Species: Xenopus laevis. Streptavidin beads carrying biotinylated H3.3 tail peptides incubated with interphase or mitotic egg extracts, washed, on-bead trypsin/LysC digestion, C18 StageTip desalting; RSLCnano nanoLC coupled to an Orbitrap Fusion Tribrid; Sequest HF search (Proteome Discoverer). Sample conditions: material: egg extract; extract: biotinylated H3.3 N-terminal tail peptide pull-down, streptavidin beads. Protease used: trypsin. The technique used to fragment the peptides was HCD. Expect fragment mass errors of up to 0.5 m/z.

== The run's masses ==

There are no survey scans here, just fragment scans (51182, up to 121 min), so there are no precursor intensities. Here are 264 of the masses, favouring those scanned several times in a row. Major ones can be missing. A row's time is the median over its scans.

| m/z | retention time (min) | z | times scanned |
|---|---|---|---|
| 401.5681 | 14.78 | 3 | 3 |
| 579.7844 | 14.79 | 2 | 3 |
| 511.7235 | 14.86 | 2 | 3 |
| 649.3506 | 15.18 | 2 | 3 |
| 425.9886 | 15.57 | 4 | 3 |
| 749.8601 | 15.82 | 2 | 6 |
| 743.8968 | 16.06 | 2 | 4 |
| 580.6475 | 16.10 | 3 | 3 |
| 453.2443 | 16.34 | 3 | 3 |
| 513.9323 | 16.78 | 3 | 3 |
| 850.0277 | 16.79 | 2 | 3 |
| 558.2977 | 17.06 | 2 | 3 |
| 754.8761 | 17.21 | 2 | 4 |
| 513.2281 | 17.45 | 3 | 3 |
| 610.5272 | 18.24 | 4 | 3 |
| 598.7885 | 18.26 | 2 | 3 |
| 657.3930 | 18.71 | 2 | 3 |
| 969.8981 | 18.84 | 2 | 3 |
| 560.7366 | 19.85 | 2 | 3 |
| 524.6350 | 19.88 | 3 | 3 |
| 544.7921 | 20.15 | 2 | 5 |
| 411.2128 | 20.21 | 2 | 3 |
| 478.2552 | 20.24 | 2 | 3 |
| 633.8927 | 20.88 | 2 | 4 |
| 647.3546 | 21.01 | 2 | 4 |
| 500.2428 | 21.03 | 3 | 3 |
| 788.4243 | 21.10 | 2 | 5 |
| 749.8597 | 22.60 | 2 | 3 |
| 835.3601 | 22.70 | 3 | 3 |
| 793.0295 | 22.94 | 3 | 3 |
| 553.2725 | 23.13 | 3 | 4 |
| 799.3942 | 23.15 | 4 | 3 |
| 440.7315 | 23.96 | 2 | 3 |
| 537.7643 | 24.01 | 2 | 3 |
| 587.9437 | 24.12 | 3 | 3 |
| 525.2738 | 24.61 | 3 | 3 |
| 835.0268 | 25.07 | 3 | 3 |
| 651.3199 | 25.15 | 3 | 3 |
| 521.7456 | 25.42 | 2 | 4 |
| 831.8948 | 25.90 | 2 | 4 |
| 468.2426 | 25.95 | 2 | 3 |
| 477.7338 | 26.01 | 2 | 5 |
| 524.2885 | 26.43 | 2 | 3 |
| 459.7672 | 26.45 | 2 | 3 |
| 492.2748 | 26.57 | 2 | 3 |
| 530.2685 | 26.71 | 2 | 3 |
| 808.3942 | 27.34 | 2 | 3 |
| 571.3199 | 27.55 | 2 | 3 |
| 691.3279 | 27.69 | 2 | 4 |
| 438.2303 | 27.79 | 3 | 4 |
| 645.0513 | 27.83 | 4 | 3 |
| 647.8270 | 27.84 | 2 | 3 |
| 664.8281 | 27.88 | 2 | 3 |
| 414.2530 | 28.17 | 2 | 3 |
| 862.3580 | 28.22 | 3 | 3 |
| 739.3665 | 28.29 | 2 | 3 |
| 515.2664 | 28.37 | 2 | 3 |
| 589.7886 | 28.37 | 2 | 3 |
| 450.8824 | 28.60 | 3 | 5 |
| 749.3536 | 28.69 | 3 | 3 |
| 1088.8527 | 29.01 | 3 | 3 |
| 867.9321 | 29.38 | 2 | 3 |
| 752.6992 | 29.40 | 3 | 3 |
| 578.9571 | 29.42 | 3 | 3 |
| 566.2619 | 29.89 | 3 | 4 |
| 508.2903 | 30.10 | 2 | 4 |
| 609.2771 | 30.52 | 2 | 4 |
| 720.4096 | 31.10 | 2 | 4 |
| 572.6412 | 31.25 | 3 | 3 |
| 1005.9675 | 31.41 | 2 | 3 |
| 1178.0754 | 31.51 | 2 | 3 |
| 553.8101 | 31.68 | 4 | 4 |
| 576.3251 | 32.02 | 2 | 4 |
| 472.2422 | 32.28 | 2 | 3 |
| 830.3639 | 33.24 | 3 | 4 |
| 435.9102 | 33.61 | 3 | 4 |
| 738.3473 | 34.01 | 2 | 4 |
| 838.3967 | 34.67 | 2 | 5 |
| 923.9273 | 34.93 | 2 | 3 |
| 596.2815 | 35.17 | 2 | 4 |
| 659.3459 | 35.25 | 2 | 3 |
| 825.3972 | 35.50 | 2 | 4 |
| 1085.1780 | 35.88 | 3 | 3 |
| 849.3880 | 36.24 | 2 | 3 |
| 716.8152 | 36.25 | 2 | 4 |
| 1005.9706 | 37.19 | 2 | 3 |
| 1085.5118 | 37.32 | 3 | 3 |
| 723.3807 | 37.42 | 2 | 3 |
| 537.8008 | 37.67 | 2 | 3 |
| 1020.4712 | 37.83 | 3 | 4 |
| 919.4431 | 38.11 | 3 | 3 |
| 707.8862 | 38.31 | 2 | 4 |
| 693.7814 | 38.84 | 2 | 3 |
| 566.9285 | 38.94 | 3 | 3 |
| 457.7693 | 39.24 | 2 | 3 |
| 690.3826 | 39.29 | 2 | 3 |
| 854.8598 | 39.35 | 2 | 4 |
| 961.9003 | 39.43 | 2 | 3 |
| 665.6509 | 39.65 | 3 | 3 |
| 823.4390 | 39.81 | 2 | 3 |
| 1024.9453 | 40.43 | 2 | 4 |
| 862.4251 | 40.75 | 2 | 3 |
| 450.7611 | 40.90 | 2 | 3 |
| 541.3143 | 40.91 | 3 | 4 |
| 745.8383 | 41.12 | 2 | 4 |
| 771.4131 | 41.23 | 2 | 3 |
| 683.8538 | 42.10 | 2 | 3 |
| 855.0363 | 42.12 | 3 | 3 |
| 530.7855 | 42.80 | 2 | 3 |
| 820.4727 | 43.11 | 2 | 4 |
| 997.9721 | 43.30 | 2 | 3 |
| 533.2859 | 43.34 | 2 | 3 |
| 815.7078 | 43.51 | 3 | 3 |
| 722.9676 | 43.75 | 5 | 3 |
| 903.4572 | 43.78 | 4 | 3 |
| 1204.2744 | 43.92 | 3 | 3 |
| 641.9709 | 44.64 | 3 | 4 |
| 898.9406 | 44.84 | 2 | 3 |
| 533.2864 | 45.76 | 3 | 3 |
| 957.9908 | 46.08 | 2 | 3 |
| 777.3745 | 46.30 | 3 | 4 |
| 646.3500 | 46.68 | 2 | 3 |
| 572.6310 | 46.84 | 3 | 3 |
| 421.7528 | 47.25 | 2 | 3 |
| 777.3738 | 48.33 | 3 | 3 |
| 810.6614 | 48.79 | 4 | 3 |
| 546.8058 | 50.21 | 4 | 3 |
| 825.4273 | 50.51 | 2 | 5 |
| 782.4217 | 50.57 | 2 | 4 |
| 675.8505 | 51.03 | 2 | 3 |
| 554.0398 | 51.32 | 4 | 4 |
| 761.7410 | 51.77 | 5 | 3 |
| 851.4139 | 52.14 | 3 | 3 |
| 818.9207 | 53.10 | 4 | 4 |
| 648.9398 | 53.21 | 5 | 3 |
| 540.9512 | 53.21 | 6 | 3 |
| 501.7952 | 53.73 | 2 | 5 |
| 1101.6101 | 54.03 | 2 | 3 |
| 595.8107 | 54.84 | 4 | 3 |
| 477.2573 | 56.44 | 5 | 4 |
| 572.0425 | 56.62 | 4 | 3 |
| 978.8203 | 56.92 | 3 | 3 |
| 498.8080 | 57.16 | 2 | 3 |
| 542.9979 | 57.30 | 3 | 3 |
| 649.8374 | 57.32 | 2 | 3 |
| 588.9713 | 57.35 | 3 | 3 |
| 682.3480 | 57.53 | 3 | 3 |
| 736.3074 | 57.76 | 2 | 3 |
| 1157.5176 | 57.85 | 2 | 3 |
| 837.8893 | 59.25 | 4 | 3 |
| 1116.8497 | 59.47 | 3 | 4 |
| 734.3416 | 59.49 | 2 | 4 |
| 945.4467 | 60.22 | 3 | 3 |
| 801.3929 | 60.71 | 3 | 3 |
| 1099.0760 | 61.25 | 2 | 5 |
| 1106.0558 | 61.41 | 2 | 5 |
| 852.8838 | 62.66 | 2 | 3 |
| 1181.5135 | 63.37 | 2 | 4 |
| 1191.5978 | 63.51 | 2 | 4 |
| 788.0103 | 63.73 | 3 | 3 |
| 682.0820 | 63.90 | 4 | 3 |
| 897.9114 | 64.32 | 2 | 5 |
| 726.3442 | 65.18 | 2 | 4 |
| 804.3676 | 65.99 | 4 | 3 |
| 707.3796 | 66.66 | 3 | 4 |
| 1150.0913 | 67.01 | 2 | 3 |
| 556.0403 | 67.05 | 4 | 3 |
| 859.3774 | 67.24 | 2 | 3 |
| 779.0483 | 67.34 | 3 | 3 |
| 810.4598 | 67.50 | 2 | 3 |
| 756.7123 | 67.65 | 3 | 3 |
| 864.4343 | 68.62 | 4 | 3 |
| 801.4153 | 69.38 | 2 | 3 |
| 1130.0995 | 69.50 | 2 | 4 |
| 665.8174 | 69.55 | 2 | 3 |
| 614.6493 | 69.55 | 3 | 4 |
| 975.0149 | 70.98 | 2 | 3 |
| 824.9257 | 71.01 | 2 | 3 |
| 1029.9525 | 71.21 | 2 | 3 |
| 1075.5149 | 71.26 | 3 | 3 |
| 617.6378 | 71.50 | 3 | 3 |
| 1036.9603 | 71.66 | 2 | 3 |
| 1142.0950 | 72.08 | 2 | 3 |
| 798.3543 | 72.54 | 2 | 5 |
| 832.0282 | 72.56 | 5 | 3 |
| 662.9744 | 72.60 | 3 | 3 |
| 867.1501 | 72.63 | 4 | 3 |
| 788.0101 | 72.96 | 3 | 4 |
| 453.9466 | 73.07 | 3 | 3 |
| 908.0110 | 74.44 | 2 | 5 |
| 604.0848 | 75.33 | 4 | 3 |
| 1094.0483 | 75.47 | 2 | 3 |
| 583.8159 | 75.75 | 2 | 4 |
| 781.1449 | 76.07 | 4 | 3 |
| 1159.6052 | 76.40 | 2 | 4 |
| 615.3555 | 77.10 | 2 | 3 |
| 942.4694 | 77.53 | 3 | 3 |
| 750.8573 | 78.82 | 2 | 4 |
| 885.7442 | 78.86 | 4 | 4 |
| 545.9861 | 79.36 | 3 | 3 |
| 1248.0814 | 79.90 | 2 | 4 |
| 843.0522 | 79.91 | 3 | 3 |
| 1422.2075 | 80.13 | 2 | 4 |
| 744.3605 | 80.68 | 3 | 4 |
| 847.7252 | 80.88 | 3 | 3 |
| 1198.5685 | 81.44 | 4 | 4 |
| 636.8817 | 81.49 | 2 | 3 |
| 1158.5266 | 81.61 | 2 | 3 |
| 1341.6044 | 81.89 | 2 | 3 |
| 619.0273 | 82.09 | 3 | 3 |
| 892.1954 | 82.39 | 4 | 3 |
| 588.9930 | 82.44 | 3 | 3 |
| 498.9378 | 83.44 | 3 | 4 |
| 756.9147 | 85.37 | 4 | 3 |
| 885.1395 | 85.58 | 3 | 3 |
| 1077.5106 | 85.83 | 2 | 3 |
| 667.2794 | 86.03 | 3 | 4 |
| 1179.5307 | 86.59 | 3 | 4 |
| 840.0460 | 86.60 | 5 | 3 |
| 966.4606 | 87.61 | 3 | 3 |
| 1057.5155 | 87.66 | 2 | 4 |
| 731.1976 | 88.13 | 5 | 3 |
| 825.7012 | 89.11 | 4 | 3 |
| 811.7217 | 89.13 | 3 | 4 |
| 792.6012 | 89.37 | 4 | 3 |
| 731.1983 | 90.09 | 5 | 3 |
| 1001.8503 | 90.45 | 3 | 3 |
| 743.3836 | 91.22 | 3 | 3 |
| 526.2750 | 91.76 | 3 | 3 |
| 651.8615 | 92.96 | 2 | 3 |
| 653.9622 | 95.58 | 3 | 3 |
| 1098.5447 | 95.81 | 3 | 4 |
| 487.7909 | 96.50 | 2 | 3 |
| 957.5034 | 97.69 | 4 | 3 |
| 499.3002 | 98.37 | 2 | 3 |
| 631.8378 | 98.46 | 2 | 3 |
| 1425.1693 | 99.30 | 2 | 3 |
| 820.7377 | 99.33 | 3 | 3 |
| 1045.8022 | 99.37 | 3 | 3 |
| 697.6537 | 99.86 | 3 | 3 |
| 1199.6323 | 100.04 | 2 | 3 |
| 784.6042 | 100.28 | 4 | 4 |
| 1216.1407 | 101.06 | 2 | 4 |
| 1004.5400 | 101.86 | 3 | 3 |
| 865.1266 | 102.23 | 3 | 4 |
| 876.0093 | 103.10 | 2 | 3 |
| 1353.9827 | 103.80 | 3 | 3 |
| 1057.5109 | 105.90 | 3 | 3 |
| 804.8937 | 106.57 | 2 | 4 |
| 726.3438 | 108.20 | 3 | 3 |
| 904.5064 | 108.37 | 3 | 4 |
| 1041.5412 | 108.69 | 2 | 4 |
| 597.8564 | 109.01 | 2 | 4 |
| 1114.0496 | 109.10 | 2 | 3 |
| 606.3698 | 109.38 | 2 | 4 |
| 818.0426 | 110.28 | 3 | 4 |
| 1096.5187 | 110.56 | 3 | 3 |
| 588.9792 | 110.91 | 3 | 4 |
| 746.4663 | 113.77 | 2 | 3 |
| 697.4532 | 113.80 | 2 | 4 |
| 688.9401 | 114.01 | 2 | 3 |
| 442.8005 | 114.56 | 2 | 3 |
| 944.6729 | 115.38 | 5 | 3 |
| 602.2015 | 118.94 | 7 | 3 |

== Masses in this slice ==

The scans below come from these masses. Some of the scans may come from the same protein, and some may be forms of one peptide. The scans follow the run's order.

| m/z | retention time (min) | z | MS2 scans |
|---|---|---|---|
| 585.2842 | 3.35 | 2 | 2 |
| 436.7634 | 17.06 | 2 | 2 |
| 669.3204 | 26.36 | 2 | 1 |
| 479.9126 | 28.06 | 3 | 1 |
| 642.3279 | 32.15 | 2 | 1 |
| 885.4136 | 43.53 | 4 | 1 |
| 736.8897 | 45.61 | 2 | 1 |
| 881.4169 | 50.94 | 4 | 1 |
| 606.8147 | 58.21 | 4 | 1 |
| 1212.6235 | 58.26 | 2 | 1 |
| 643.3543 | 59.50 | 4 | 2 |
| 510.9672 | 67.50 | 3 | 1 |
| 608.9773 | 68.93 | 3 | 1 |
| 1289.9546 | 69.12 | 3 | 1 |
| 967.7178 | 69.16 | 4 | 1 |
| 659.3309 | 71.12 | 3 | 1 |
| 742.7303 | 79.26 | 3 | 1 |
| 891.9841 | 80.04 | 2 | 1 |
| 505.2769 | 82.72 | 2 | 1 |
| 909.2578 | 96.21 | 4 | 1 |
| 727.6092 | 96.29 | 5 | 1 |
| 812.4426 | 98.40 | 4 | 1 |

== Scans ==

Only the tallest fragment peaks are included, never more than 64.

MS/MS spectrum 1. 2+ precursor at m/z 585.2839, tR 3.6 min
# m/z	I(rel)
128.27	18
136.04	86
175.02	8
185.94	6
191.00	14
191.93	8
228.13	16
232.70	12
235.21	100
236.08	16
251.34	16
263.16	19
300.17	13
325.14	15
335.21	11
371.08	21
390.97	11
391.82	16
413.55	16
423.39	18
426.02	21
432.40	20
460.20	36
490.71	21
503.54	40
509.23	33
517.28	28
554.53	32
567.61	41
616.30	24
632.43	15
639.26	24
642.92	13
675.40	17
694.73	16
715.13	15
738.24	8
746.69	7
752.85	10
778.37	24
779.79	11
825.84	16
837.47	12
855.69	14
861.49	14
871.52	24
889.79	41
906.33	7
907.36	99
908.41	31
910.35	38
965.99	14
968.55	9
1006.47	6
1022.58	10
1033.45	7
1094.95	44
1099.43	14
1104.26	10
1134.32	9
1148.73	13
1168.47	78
Ion assignments: no assignments
Possible sequences: no reliable match

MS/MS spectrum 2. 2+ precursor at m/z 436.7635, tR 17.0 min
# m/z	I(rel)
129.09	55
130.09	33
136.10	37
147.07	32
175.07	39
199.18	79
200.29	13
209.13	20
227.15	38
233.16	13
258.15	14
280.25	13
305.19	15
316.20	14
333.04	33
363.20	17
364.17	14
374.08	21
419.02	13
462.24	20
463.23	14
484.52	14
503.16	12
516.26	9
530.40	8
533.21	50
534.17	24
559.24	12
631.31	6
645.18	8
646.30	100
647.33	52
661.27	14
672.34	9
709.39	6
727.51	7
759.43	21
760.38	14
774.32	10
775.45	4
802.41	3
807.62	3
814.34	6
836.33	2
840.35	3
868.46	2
Ion assignments: {"175.07": "y1", "199.18": "a2", "209.13": "b2-H2O", "227.15": "b2", "258.15": "y2-H2O or y5-H2O++", "316.20": "y3-NH3", "333.04": "y3", "462.24": "y4", "516.26": "y5-NH3", "533.21": "y5", "646.30": "y6", "647.33": "y6 13C", "759.43": "y7"}
Possible sequences:
- ILIAEGTR, 95%

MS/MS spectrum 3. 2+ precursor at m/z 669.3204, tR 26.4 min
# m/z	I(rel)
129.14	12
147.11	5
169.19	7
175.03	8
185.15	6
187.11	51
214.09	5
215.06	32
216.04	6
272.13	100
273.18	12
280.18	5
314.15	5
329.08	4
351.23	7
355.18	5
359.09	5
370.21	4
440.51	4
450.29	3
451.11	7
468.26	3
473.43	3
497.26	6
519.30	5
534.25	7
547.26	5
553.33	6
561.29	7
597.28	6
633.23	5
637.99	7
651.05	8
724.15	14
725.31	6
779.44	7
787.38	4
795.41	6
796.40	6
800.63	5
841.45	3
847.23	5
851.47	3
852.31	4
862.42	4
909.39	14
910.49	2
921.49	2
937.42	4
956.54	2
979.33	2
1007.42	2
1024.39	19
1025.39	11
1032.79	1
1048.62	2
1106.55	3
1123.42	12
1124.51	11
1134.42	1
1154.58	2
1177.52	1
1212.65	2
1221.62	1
Ion assignments: {"175.03": "y1", "187.11": "a2", "215.06": "b2", "272.13": "y2", "314.15": "b3", "370.21": "y3-NH3", "561.29": "y5", "597.28": "b6-NH3", "724.15": "y6", "725.31": "y6 13C", "795.41": "y7", "909.39": "y8", "910.49": "y8 13C", "1007.42": "y9-NH3", "1024.39": "y9", "1025.39": "y9 13C", "1123.42": "y10", "1124.51": "y10 13C"}
Possible sequences:
- TLVDNAYSSDPR, 99%

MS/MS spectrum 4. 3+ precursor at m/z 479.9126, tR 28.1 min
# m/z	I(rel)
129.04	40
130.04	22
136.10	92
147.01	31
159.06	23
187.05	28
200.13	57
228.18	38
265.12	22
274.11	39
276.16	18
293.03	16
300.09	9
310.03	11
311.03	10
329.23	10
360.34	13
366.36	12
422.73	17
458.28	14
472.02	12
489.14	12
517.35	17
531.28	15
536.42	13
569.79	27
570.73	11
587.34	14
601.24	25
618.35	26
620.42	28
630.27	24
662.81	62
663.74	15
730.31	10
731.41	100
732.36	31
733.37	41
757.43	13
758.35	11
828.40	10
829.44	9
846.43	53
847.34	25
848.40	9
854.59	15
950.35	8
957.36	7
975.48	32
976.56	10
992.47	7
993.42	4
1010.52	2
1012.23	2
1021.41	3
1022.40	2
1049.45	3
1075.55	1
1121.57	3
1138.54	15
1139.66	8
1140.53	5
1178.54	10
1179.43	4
Ion assignments: {"129.04": "y1-H2O", "136.10": "immonium Y", "147.01": "y1", "276.16": "y2", "300.09": "b3", "366.36": "y6++", "531.28": "y4", "569.79": "y9++", "601.24": "y5-NH3", "618.35": "y5", "662.81": "y11++", "731.41": "y6", "732.36": "y6 13C", "828.40": "y7-H2O", "846.43": "y7", "847.34": "y7 13C", "975.48": "y8", "976.56": "y8 13C", "1121.57": "y9-NH3", "1138.54": "y9", "1139.66": "y9 13C"}
Possible sequences:
- IGEYEDLSRVEK, 99%

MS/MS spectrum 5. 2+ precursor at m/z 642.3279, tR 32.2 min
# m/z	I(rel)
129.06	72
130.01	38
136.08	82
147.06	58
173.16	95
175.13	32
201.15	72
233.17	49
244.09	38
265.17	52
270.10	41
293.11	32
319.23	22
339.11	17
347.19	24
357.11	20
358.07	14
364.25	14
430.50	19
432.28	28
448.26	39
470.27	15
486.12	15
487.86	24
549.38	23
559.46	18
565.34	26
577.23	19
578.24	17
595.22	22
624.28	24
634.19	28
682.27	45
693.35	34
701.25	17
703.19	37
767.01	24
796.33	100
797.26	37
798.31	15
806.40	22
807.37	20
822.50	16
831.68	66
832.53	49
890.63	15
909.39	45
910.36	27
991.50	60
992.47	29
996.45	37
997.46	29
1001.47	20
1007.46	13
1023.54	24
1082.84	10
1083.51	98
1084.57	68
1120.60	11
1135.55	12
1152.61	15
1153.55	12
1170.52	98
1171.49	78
Ion assignments: {"129.06": "y1-H2O", "147.06": "y1", "173.16": "a2", "201.15": "b2", "270.10": "b3-H2O", "347.19": "y3", "357.11": "b4-H2O", "448.26": "y4", "470.27": "b5-H2O", "577.23": "y5-H2O", "595.22": "y5", "682.27": "y6", "796.33": "y7", "797.26": "y7 13C", "909.39": "y8", "910.36": "y8 13C", "996.45": "y9", "997.46": "y9 13C", "1083.51": "y10", "1084.57": "y10 13C", "1170.52": "y11", "1171.49": "y11 13C"}
Possible sequences:
- ISSSLNSFTAEK, 99%

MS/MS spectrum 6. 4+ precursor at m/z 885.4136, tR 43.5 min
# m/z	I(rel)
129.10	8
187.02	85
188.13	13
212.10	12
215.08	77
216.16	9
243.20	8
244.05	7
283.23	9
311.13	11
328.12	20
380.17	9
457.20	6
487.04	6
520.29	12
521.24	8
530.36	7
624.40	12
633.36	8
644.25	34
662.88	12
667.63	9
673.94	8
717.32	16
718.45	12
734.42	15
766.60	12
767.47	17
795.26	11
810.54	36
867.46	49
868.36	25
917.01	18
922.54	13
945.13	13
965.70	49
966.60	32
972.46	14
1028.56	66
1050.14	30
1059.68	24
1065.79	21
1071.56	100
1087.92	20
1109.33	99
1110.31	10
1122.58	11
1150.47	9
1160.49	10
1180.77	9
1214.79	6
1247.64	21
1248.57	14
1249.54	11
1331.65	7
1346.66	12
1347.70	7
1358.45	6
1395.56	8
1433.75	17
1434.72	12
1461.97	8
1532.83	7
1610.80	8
Ion assignments: {"187.02": "a2", "215.08": "b2", "328.12": "b3", "457.20": "b4", "487.04": "y10++", "520.29": "y6", "530.36": "y11++", "624.40": "y13++", "633.36": "y7", "644.25": "y20+++", "673.94": "y14++", "717.32": "y8-NH3 or y15++", "734.42": "y8", "810.54": "y17++", "917.01": "y19++", "965.70": "y20++", "972.46": "y10", "1028.56": "y31+++", "1059.68": "y11", "1071.56": "y32+++", "1109.33": "y33+++", "1122.58": "b34+++", "1160.49": "y12", "1247.64": "y13", "1248.57": "y13 13C", "1331.65": "y27-H2O++", "1346.66": "y14", "1347.70": "y14 13C", "1433.75": "y15", "1434.72": "y15 13C", "1532.83": "y16", "1610.80": "b32++"}
Possible sequences:
- TLLEGEESRM(ox)SGECAPNVSVSVSTSHTTISGGGSR, 99%

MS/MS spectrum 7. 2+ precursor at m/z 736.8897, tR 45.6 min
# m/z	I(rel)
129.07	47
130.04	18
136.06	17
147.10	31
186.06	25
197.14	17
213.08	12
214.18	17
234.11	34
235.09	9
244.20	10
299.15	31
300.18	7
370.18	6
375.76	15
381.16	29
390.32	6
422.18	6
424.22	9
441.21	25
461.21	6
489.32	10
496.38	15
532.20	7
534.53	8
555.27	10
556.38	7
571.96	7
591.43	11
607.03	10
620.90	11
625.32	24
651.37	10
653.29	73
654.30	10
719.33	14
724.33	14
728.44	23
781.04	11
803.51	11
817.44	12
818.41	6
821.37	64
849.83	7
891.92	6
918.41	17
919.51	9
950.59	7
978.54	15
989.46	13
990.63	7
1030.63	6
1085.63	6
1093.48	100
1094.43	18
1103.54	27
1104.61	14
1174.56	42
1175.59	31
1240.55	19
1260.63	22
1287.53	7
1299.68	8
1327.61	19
Ion assignments: {"186.06": "b2", "299.15": "b3", "370.18": "b4", "532.20": "y4", "555.27": "b6", "817.44": "y7", "818.41": "y7 13C", "918.41": "y8", "919.51": "y8 13C", "989.46": "y9", "990.63": "y9 13C", "1085.63": "y10-H2O", "1103.54": "y10", "1104.61": "y10 13C", "1174.56": "y11", "1175.59": "y11 13C", "1287.53": "y12"}
Possible sequences:
- NAIANATTLAEVER, 90%

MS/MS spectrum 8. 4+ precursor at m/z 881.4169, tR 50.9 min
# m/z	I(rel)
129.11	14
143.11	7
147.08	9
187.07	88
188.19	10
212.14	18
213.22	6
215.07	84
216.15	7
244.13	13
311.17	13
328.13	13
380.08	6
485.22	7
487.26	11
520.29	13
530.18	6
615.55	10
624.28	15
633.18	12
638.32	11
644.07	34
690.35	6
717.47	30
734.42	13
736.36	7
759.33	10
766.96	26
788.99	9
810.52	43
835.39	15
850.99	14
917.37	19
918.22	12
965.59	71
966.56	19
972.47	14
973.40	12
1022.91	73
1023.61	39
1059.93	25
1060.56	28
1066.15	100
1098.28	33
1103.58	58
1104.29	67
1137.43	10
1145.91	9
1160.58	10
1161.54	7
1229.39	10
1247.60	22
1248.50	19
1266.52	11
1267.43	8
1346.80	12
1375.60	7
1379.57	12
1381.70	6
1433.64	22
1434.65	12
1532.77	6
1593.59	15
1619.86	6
Compared with scan 6, this peptide measures about 15.99 Da lighter. Recurring here: that scan's y13++, y14, y15, y16, y17++, y19++, y20++ and y20+++. Moved by the same mass, divided by the ion's charge: that scan's y31+++ to 1022.91, y32+++ to 1066.15, y33+++ to 1103.58.
Ion assignments: {"187.07": "a2", "215.07": "b2", "244.13": "y2-H2O", "311.17": "b3-NH3", "328.13": "b3", "520.29": "y6", "530.18": "y11++", "624.28": "y13++", "633.18": "y7", "644.07": "y20+++", "717.47": "y15++", "734.42": "y8", "766.96": "y16++", "810.52": "y17++", "835.39": "y9", "850.99": "y18-H2O++", "917.37": "y19++", "965.59": "y20++", "972.47": "y10", "1022.91": "y31+++", "1066.15": "y32+++", "1103.58": "y33+++", "1145.91": "y24++", "1160.58": "y12", "1161.54": "y12 13C", "1247.60": "y13", "1248.50": "y13 13C", "1346.80": "y14", "1433.64": "y15", "1434.65": "y15 13C", "1532.77": "y16", "1593.59": "b15", "1619.86": "y17"}
Possible sequences:
- TLLEGEESRMSGECAPNVSVSVSTSHTTISGGGSR, 99%

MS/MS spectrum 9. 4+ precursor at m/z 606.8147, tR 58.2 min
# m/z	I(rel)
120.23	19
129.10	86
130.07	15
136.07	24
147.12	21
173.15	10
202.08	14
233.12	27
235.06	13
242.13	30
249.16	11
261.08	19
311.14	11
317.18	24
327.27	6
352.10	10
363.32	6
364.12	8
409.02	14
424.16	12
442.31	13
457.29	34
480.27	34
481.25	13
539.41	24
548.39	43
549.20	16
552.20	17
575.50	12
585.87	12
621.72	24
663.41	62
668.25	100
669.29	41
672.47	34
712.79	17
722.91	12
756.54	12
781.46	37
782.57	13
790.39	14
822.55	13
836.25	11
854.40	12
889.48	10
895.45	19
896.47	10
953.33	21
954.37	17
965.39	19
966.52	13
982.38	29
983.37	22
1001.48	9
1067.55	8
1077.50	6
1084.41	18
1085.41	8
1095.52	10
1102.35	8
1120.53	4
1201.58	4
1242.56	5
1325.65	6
Ion assignments: {"129.10": "y1-H2O", "136.07": "immonium Y", "147.12": "y1", "242.13": "b2", "311.14": "a3", "317.18": "y3", "480.27": "y4", "481.25": "y4 13C", "548.39": "b10++", "621.72": "b11++", "663.41": "b12-H2O++", "668.25": "y6", "669.29": "y6 13C", "672.47": "b12++", "712.79": "b13-H2O++", "756.54": "b14-H2O++", "781.46": "y7", "782.57": "y7 13C", "822.55": "b15++", "895.45": "y8", "896.47": "y8 13C", "982.38": "y9", "983.37": "y9 13C", "1067.55": "a10", "1077.50": "b10-H2O", "1095.52": "b10", "1242.56": "b11", "1325.65": "b12-H2O"}
Possible sequences:
- LKPHEFQGGTFTVSNLGMYGIK, 99%

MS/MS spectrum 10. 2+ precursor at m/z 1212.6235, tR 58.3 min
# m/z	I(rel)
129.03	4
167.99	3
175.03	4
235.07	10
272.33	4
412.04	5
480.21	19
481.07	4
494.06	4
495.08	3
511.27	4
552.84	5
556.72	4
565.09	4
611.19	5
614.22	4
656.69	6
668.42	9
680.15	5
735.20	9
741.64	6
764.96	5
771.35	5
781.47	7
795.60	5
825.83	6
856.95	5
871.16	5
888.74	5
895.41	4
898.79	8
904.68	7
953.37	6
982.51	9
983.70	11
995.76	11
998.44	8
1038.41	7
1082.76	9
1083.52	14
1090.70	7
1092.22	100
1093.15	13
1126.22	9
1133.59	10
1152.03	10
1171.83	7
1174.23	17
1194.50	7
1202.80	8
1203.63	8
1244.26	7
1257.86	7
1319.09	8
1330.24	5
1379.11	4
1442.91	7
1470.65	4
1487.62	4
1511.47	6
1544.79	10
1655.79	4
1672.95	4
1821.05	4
The same neutral mass as scan 9, in a different charge state and at about the same time. Recurring here: that scan's y4, y6, y7, y8 and y9.
Ion assignments: {"129.03": "y1-H2O", "480.21": "y4", "481.07": "y4 13C", "668.42": "y6", "781.47": "y7", "895.41": "y8", "982.51": "y9", "1092.22": "y20++", "1203.63": "precursor-H2O++", "1442.91": "b13", "1544.79": "y15", "1655.79": "y16-NH3", "1672.95": "y16"}
Possible sequences:
- LKPHEFQGGTFTVSNLGMYGIK, 98%

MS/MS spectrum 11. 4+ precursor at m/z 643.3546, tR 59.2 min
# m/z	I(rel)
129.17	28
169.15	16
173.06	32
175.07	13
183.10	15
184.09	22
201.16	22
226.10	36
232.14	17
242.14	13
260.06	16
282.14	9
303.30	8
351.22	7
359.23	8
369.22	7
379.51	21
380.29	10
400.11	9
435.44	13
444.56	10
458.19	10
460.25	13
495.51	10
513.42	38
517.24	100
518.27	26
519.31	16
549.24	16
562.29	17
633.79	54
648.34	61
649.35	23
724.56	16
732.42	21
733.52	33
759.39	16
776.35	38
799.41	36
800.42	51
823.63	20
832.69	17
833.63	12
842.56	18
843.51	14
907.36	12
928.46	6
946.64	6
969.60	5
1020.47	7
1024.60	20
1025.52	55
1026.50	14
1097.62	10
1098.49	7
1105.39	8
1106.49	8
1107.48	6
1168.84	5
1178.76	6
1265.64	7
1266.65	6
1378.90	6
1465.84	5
Ion assignments: {"173.06": "a2", "175.07": "y1", "183.10": "b2-H2O", "201.16": "b2", "359.23": "y3", "444.56": "b8++", "460.25": "y4", "517.24": "y5", "518.27": "y5 13C", "549.24": "b10++", "633.79": "b12++", "648.34": "y6", "649.35": "y6 13C", "724.56": "b14-H2O++", "733.52": "b14++", "759.39": "y7-NH3", "776.35": "y7", "799.41": "b23+++", "823.63": "b16-H2O++", "832.69": "b16++", "842.56": "y16++", "907.36": "y8", "1020.47": "y19++", "1097.62": "b10", "1098.49": "b10 13C", "1105.39": "y10", "1106.49": "b21++", "1265.64": "b12", "1266.65": "b12 13C", "1378.90": "b13", "1465.84": "b14"}
Possible sequences:
- SLPPHQKVPLPALSPTMQMGTIAR, 99%

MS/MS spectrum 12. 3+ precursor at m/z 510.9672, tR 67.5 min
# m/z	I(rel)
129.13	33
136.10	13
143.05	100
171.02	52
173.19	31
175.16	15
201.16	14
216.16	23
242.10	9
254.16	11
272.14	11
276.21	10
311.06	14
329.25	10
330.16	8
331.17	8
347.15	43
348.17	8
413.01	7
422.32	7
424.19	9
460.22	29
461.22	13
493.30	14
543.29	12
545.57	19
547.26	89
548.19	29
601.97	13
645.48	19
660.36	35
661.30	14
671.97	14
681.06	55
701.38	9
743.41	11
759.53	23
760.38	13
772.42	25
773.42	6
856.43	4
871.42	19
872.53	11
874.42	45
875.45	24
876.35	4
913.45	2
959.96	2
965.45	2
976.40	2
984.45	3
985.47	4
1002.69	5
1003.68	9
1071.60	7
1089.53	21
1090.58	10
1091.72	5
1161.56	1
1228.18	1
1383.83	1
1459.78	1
Ion assignments: {"143.05": "a2", "171.02": "b2", "175.16": "y1", "242.10": "b3", "276.21": "y2", "311.06": "b4-H2O", "329.25": "b7++ or b4", "347.15": "y3", "424.19": "b5-H2O", "460.22": "y4", "545.57": "y10++", "547.26": "y5", "548.19": "y5 13C", "601.97": "y11++", "645.48": "y12++", "660.36": "y6", "661.30": "y6 13C", "671.97": "y13-H2O++", "681.06": "y13++", "759.53": "y7", "760.38": "y7 13C", "772.42": "b8", "773.42": "b8 13C", "856.43": "y8-H2O", "871.42": "b9", "872.53": "b9 13C", "874.42": "y8", "875.45": "y8 13C", "984.45": "b10", "985.47": "y9-NH3", "1002.69": "y9", "1089.53": "y10", "1090.58": "y10 13C"}
Possible sequences:
- GLASISKDVLSLATR, 99%

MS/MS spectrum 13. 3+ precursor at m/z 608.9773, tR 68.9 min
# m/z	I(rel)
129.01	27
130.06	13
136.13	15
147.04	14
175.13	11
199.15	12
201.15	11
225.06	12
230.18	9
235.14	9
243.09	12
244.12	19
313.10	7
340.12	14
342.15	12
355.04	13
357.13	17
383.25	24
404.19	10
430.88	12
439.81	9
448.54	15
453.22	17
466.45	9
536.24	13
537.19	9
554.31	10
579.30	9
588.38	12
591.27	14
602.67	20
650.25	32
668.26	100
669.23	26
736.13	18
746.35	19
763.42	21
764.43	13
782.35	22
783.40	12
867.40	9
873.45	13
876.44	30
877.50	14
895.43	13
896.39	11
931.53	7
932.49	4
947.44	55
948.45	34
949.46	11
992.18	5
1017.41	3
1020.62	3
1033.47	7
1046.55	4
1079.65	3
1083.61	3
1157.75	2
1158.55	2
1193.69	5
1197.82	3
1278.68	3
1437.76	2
Ion assignments: {"129.01": "y1-H2O", "147.04": "y1", "225.06": "b2", "340.12": "b3", "383.25": "b7++", "430.88": "b8-H2O++", "439.81": "b8++", "453.22": "b4", "466.45": "b9-H2O++", "536.24": "b5-H2O", "554.31": "b5", "579.30": "y10++", "650.25": "b6-H2O", "668.26": "b6", "669.23": "b6 13C", "746.35": "y6-NH3", "763.42": "y6", "764.43": "y6 13C", "876.44": "y7", "877.50": "y7 13C", "931.53": "b9-H2O", "932.49": "b9-H2O 13C", "947.44": "y8", "948.45": "y8 13C", "1157.75": "y10"}
Possible sequences:
- SHDITNPLALQDLMEK, 99%

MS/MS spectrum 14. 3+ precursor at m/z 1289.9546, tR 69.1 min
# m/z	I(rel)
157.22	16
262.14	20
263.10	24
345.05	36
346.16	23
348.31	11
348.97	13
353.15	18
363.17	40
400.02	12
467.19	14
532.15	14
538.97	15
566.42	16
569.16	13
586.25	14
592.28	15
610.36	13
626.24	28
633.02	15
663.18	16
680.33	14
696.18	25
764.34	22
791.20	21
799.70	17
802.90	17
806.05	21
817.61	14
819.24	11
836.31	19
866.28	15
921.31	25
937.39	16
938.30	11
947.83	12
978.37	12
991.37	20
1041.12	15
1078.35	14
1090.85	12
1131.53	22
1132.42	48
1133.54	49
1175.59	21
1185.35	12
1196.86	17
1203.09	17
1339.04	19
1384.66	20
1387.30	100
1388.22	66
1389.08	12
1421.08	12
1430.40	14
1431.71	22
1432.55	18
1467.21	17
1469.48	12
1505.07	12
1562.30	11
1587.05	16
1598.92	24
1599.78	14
Ion assignments: {"262.14": "b2", "363.17": "b3", "566.42": "y10++", "592.28": "b5-NH3", "626.24": "y5", "696.18": "b6", "866.28": "b8", "937.39": "b9", "938.30": "b9 13C", "991.37": "y19++ or b10-NH3", "1090.85": "y21++", "1131.53": "y10", "1203.09": "y37+++", "1339.04": "y27++", "1387.30": "y28++", "1587.05": "y33++"}
Possible sequences:
- NFTMDSVAAASPPSVAAATPSAPQPAVQ(deam)APGSTYPNHMK, 25%
- NFTMDSVAAASPPSVAAATPSAPQPAVQAPGSTYPN(deam)HMK, 20%
- NFTMDSVAAASPPSVAAATPSAPQ(deam)PAVQAPGSTYPNHMK, 5%

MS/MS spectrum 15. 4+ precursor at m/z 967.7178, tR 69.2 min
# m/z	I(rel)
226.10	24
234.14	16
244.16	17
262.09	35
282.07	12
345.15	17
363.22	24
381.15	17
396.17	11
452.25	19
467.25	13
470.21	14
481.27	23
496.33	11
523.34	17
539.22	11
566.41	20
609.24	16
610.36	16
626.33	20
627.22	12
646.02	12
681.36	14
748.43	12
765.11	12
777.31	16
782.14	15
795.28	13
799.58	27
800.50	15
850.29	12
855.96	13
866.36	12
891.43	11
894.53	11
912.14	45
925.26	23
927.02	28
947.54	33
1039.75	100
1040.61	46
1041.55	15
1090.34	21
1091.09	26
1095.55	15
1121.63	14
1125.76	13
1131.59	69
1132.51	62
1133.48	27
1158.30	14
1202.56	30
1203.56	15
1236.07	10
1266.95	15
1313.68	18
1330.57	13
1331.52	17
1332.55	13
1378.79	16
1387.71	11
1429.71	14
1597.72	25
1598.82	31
Ion assignments: {"234.14": "a2", "244.16": "b2-H2O", "262.09": "b2", "345.15": "b3-H2O", "363.22": "b3", "566.41": "y10++", "609.24": "b5", "626.33": "y5", "777.31": "b7-H2O", "795.28": "b7", "799.58": "y15++", "866.36": "b8", "912.14": "y17++", "947.54": "y18++", "1039.75": "y20++", "1090.34": "y21++", "1095.55": "b11", "1125.76": "y22++", "1131.59": "y10", "1132.51": "y10 13C", "1202.56": "y11", "1203.56": "y11 13C", "1330.57": "y12", "1429.71": "y13", "1597.72": "y15"}
Possible sequences:
- NFTMDSVAAASPPSVAAATPSAPQPAVQAPGSTYPNHMK via the M+1 peak, 90%

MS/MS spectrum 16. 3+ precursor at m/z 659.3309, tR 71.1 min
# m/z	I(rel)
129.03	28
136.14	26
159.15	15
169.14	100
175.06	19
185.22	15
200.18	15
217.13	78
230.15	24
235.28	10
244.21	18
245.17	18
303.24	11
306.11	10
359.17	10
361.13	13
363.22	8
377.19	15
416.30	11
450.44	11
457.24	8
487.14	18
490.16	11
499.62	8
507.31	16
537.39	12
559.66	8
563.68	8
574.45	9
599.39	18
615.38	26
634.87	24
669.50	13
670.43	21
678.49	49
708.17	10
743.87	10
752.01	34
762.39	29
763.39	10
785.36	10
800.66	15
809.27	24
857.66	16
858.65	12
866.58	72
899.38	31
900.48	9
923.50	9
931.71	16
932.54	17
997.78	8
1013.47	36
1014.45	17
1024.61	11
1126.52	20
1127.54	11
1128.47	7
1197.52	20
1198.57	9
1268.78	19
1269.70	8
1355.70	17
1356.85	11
Ion assignments: {"175.06": "y1", "217.13": "a2", "244.21": "y4++", "303.24": "y2", "359.17": "b3", "416.30": "y3", "450.44": "y7++", "457.24": "b4-NH3", "487.14": "y4", "507.31": "y8++", "563.68": "y9++", "615.38": "y5", "634.87": "y11++", "669.50": "y12-H2O++", "678.49": "y12++", "708.17": "b6", "752.01": "y13++", "762.39": "y6", "763.39": "y6 13C", "809.27": "y14++", "866.58": "y15++", "899.38": "y7", "900.48": "y7 13C", "1013.47": "y8", "1014.45": "y8 13C", "1126.52": "y9", "1127.54": "y9 13C", "1197.52": "y10", "1198.57": "y10 13C", "1268.78": "y11", "1269.70": "y11 13C", "1355.70": "y12", "1356.85": "y12 13C"}
Possible sequences:
- LMNDFSAALNHFQAIQR, 99%

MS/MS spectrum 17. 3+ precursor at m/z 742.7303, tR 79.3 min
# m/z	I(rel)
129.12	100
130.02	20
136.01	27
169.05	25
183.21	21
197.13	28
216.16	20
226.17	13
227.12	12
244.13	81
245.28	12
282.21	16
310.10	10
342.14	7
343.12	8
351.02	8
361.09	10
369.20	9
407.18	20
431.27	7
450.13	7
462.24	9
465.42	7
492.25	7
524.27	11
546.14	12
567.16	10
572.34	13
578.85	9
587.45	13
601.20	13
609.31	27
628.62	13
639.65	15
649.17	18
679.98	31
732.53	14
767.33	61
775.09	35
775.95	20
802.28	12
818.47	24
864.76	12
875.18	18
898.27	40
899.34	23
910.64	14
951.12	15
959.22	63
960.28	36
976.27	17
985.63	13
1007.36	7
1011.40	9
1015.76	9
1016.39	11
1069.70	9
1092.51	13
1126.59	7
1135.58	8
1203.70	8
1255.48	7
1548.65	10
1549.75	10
Ion assignments: {"129.12": "y1-H2O", "169.05": "a2", "197.13": "b2", "282.21": "a3", "310.10": "b3", "407.18": "b4", "450.13": "a5", "462.24": "y3", "546.14": "y14+++ or y9++", "601.20": "y4-NH3 or y10-H2O++", "639.65": "y17+++", "775.09": "y13++", "802.28": "y6", "818.47": "y14++", "875.18": "y15++", "910.64": "y16++", "959.22": "y17++", "976.27": "b18++", "1007.36": "b10", "1015.76": "y18++", "1135.58": "b11", "1548.65": "y13", "1549.75": "y13 13C"}
Possible sequences:
- VPLPALSPTMQMGTIARWEK, 99%

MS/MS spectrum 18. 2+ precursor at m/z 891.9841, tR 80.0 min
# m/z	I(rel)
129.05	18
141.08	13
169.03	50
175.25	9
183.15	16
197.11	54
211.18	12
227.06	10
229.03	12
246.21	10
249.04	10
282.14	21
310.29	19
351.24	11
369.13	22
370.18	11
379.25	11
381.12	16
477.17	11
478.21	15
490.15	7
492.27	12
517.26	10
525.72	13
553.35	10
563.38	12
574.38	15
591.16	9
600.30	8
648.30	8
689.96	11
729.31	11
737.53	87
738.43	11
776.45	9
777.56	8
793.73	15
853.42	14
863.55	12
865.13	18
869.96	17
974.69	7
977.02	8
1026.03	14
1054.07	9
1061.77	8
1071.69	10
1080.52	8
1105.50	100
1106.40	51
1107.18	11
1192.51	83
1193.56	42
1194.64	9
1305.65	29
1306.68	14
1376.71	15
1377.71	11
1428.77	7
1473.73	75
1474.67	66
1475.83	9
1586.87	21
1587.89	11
Against scan 17, the neutral mass is about 443.22 Da lighter. Recurring here: that scan's b2 and b3. Shifted by that mass, divided by the ion's charge: that scan's y13 to 1105.50 (y10 here), y13++ to 553.35 (y10++ here), y17++ to 737.53 (y14++ here).
Ion assignments: {"169.03": "a2", "175.25": "y1", "197.11": "b2", "229.03": "y2-NH3", "246.21": "y2", "282.14": "a3", "310.29": "b3", "379.25": "a4", "478.21": "b5", "517.26": "y5", "553.35": "y10++", "563.38": "a6", "574.38": "b6-NH3", "648.30": "y6", "737.53": "y14++", "776.45": "y7", "1105.50": "y10", "1106.40": "y10 13C", "1192.51": "y11", "1193.56": "y11 13C", "1305.65": "y12", "1376.71": "y13", "1377.71": "y13 13C", "1473.73": "y14", "1474.67": "y14 13C", "1586.87": "y15", "1587.89": "y15 13C"}
Possible sequences:
- VPLPALSPTMQMGTIAR, 99%

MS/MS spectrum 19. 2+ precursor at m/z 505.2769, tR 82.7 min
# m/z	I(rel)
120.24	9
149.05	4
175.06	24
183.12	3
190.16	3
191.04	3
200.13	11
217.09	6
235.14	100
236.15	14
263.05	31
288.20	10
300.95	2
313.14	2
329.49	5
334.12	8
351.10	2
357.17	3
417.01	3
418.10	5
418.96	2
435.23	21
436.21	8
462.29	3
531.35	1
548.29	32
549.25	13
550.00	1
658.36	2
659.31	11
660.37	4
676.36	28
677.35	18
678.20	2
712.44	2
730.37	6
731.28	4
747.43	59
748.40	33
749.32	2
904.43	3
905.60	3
Ion assignments: {"120.24": "immonium F", "175.06": "y1", "235.14": "a2", "263.05": "b2", "288.20": "y2", "334.12": "b3", "435.23": "y3", "436.21": "y3 13C", "462.29": "b4", "548.29": "y4", "549.25": "y4 13C", "658.36": "y5-H2O", "659.31": "y5-NH3", "660.37": "y5-NH3 13C", "676.36": "y5", "730.37": "y6-NH3", "747.43": "y6", "748.40": "y6 13C"}
Possible sequences:
- DFAQIFLR, 99%

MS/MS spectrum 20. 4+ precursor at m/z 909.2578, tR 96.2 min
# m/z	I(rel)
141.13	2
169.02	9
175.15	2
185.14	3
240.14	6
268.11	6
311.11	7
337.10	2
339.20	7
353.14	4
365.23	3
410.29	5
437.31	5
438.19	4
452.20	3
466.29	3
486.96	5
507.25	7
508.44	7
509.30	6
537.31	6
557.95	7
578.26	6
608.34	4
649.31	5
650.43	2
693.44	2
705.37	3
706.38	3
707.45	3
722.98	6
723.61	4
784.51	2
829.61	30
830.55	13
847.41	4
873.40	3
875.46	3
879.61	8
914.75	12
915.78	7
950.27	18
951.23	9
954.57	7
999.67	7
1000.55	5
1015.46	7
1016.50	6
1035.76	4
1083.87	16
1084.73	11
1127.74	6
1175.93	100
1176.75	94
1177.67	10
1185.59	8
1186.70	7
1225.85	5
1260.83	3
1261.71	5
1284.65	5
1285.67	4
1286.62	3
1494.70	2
Ion assignments: {"175.15": "y1", "240.14": "b3", "311.11": "b4", "507.25": "b6", "578.26": "b7", "649.31": "b8", "650.43": "b8 13C", "829.61": "y15++", "847.41": "b10", "914.75": "y17++", "950.27": "y18++", "954.57": "y8", "999.67": "y19++", "1015.46": "b12", "1083.87": "y21++", "1175.93": "y23++", "1185.59": "b14", "1186.70": "b14 13C", "1260.83": "y25++", "1284.65": "b15", "1285.67": "b15 13C"}
Possible sequences:
- AAPAPVAAPTPAVAVPSPAVAAVPSGVFTDVPISNIRR, 90%

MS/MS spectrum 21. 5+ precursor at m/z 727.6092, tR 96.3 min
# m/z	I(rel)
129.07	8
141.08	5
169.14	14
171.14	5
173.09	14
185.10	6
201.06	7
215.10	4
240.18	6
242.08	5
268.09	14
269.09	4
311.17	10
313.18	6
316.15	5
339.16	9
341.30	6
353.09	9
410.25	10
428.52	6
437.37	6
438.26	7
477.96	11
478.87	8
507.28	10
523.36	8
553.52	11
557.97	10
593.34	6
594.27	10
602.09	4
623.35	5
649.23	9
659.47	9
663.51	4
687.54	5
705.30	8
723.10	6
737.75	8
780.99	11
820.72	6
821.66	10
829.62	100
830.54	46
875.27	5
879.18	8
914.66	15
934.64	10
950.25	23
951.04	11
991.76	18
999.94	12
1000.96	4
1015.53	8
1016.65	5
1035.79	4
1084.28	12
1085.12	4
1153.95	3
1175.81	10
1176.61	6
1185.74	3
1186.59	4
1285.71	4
The same neutral mass as scan 20, at another charge and at about the same time. The peaks in common include scan 20's b8, b12, b14, y15++, y17++, y18++, y19++ and y23++.
Ion assignments: {"240.18": "b3", "311.17": "b4", "313.18": "y2-H2O", "477.96": "y8++", "507.28": "b6", "557.97": "b13++ or y4", "649.23": "b8", "659.47": "y11++", "780.99": "y14++", "829.62": "y15++", "879.18": "y16++", "914.66": "y17++", "950.25": "y18++", "999.94": "y19++", "1015.53": "b12", "1016.65": "b12 13C", "1175.81": "y23++", "1185.74": "b14"}
Possible sequences:
- AAPAPVAAPTPAVAVPSPAVAAVPSGVFTDVPISNIRR, 98%

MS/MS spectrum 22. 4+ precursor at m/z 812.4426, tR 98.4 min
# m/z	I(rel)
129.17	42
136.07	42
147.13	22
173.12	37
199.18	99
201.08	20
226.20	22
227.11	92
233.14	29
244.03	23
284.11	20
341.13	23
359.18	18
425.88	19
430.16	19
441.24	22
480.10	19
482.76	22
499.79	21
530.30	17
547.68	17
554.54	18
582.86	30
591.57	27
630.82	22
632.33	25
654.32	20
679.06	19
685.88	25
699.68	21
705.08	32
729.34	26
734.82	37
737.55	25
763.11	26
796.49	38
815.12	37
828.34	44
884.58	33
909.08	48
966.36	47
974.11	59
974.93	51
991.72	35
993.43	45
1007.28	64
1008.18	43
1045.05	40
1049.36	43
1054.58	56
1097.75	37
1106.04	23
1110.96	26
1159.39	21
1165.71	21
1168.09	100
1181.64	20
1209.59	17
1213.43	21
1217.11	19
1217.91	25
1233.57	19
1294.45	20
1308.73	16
Ion assignments: {"129.17": "y1-H2O", "147.13": "y1", "199.18": "a2", "227.11": "b2", "480.10": "y4", "547.68": "y9++", "705.08": "b14++", "966.36": "y8", "974.11": "y27+++", "991.72": "y18++", "1007.28": "y28+++", "1045.05": "y29+++", "1054.58": "b10", "1209.59": "y10", "1308.73": "y11"}
Possible sequences:
- ILVAEGTRDVPIGSVICITVDKPEFIDAFK via the M+1 peak, 90%

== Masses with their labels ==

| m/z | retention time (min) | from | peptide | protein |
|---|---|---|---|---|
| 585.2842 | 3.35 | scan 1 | unknown | - |
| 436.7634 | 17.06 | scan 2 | ILIAEGTR | a variant or close relative of dlat.L |
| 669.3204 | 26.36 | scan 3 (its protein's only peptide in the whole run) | TLVDNAYSSDPR | dnajc2.S (rests on one peptide) |
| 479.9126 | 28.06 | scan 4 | IGEYEDLSRVEK | tbcb.S |
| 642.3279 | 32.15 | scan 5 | ISSSLNSFTAEK | tbcb.S |
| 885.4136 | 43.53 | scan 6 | TLLEGEESRM(ox)SGECAPNVSVSVSTSHTTISGGGSR | KRT1 of Homo sapiens (or a close relative), a contaminant |
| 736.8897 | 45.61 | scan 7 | NAIANATTLAEVER | a variant or close relative of snrpa1.S |
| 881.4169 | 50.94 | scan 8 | TLLEGEESRMSGECAPNVSVSVSTSHTTISGGGSR | KRT1 of Homo sapiens (or a close relative), a contaminant |
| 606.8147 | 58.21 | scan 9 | LKPHEFQGGTFTVSNLGMYGIK | dlat.L |
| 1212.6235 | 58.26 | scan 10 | LKPHEFQGGTFTVSNLGMYGIK | dlat.L |
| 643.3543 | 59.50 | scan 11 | SLPPHQKVPLPALSPTMQMGTIAR | dlat.L |
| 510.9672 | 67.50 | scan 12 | GLASISKDVLSLATR | dlat.L |
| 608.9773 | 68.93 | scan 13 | SHDITNPLALQDLMEK | Protein transport protein Sec31A (A0A974CBZ2) |
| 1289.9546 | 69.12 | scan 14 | NFTMDSVAAASPPSVAAATPSAPQPAVQ(deam)APGSTYPNHMK (only a guess) | a variant or close relative of dlat.L, if the peptide is right |
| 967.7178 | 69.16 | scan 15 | NFTMDSVAAASPPSVAAATPSAPQPAVQAPGSTYPNHMK via the M+1 peak | a variant or close relative of dlat.L |
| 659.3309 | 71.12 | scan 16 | LMNDFSAALNHFQAIQR | t-SNARE coiled-coil homology domain-containing protein (A0A974HY59) |
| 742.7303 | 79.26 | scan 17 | VPLPALSPTMQMGTIARWEK | dlat.L |
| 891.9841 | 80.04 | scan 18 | VPLPALSPTMQMGTIAR | dlat.L |
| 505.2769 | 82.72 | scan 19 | DFAQIFLR | sult6b1.5.L |
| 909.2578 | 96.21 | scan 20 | AAPAPVAAPTPAVAVPSPAVAAVPSGVFTDVPISNIRR | dlat.L |
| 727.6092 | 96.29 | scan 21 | AAPAPVAAPTPAVAVPSPAVAAVPSGVFTDVPISNIRR | dlat.L |
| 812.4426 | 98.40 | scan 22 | ILVAEGTRDVPIGSVICITVDKPEFIDAFK via the M+1 peak | a variant or close relative of dlat.L |

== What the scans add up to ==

- Scans 2, 9, 10, 11, 12, 15, 17, 18, 20, 21 and 22: 9 peptides of Acetyltransferase component of pyruvate dehydrogenase complex (dlat.L, A0AUS4) or of its close relatives. Scan 14 may belong here too.
- Scans 4 and 5: 2 peptides of MGC132396 protein (tbcb.S, Q3KPK1). These scans cover residues 16-27 and 96-107 of its 246 residues.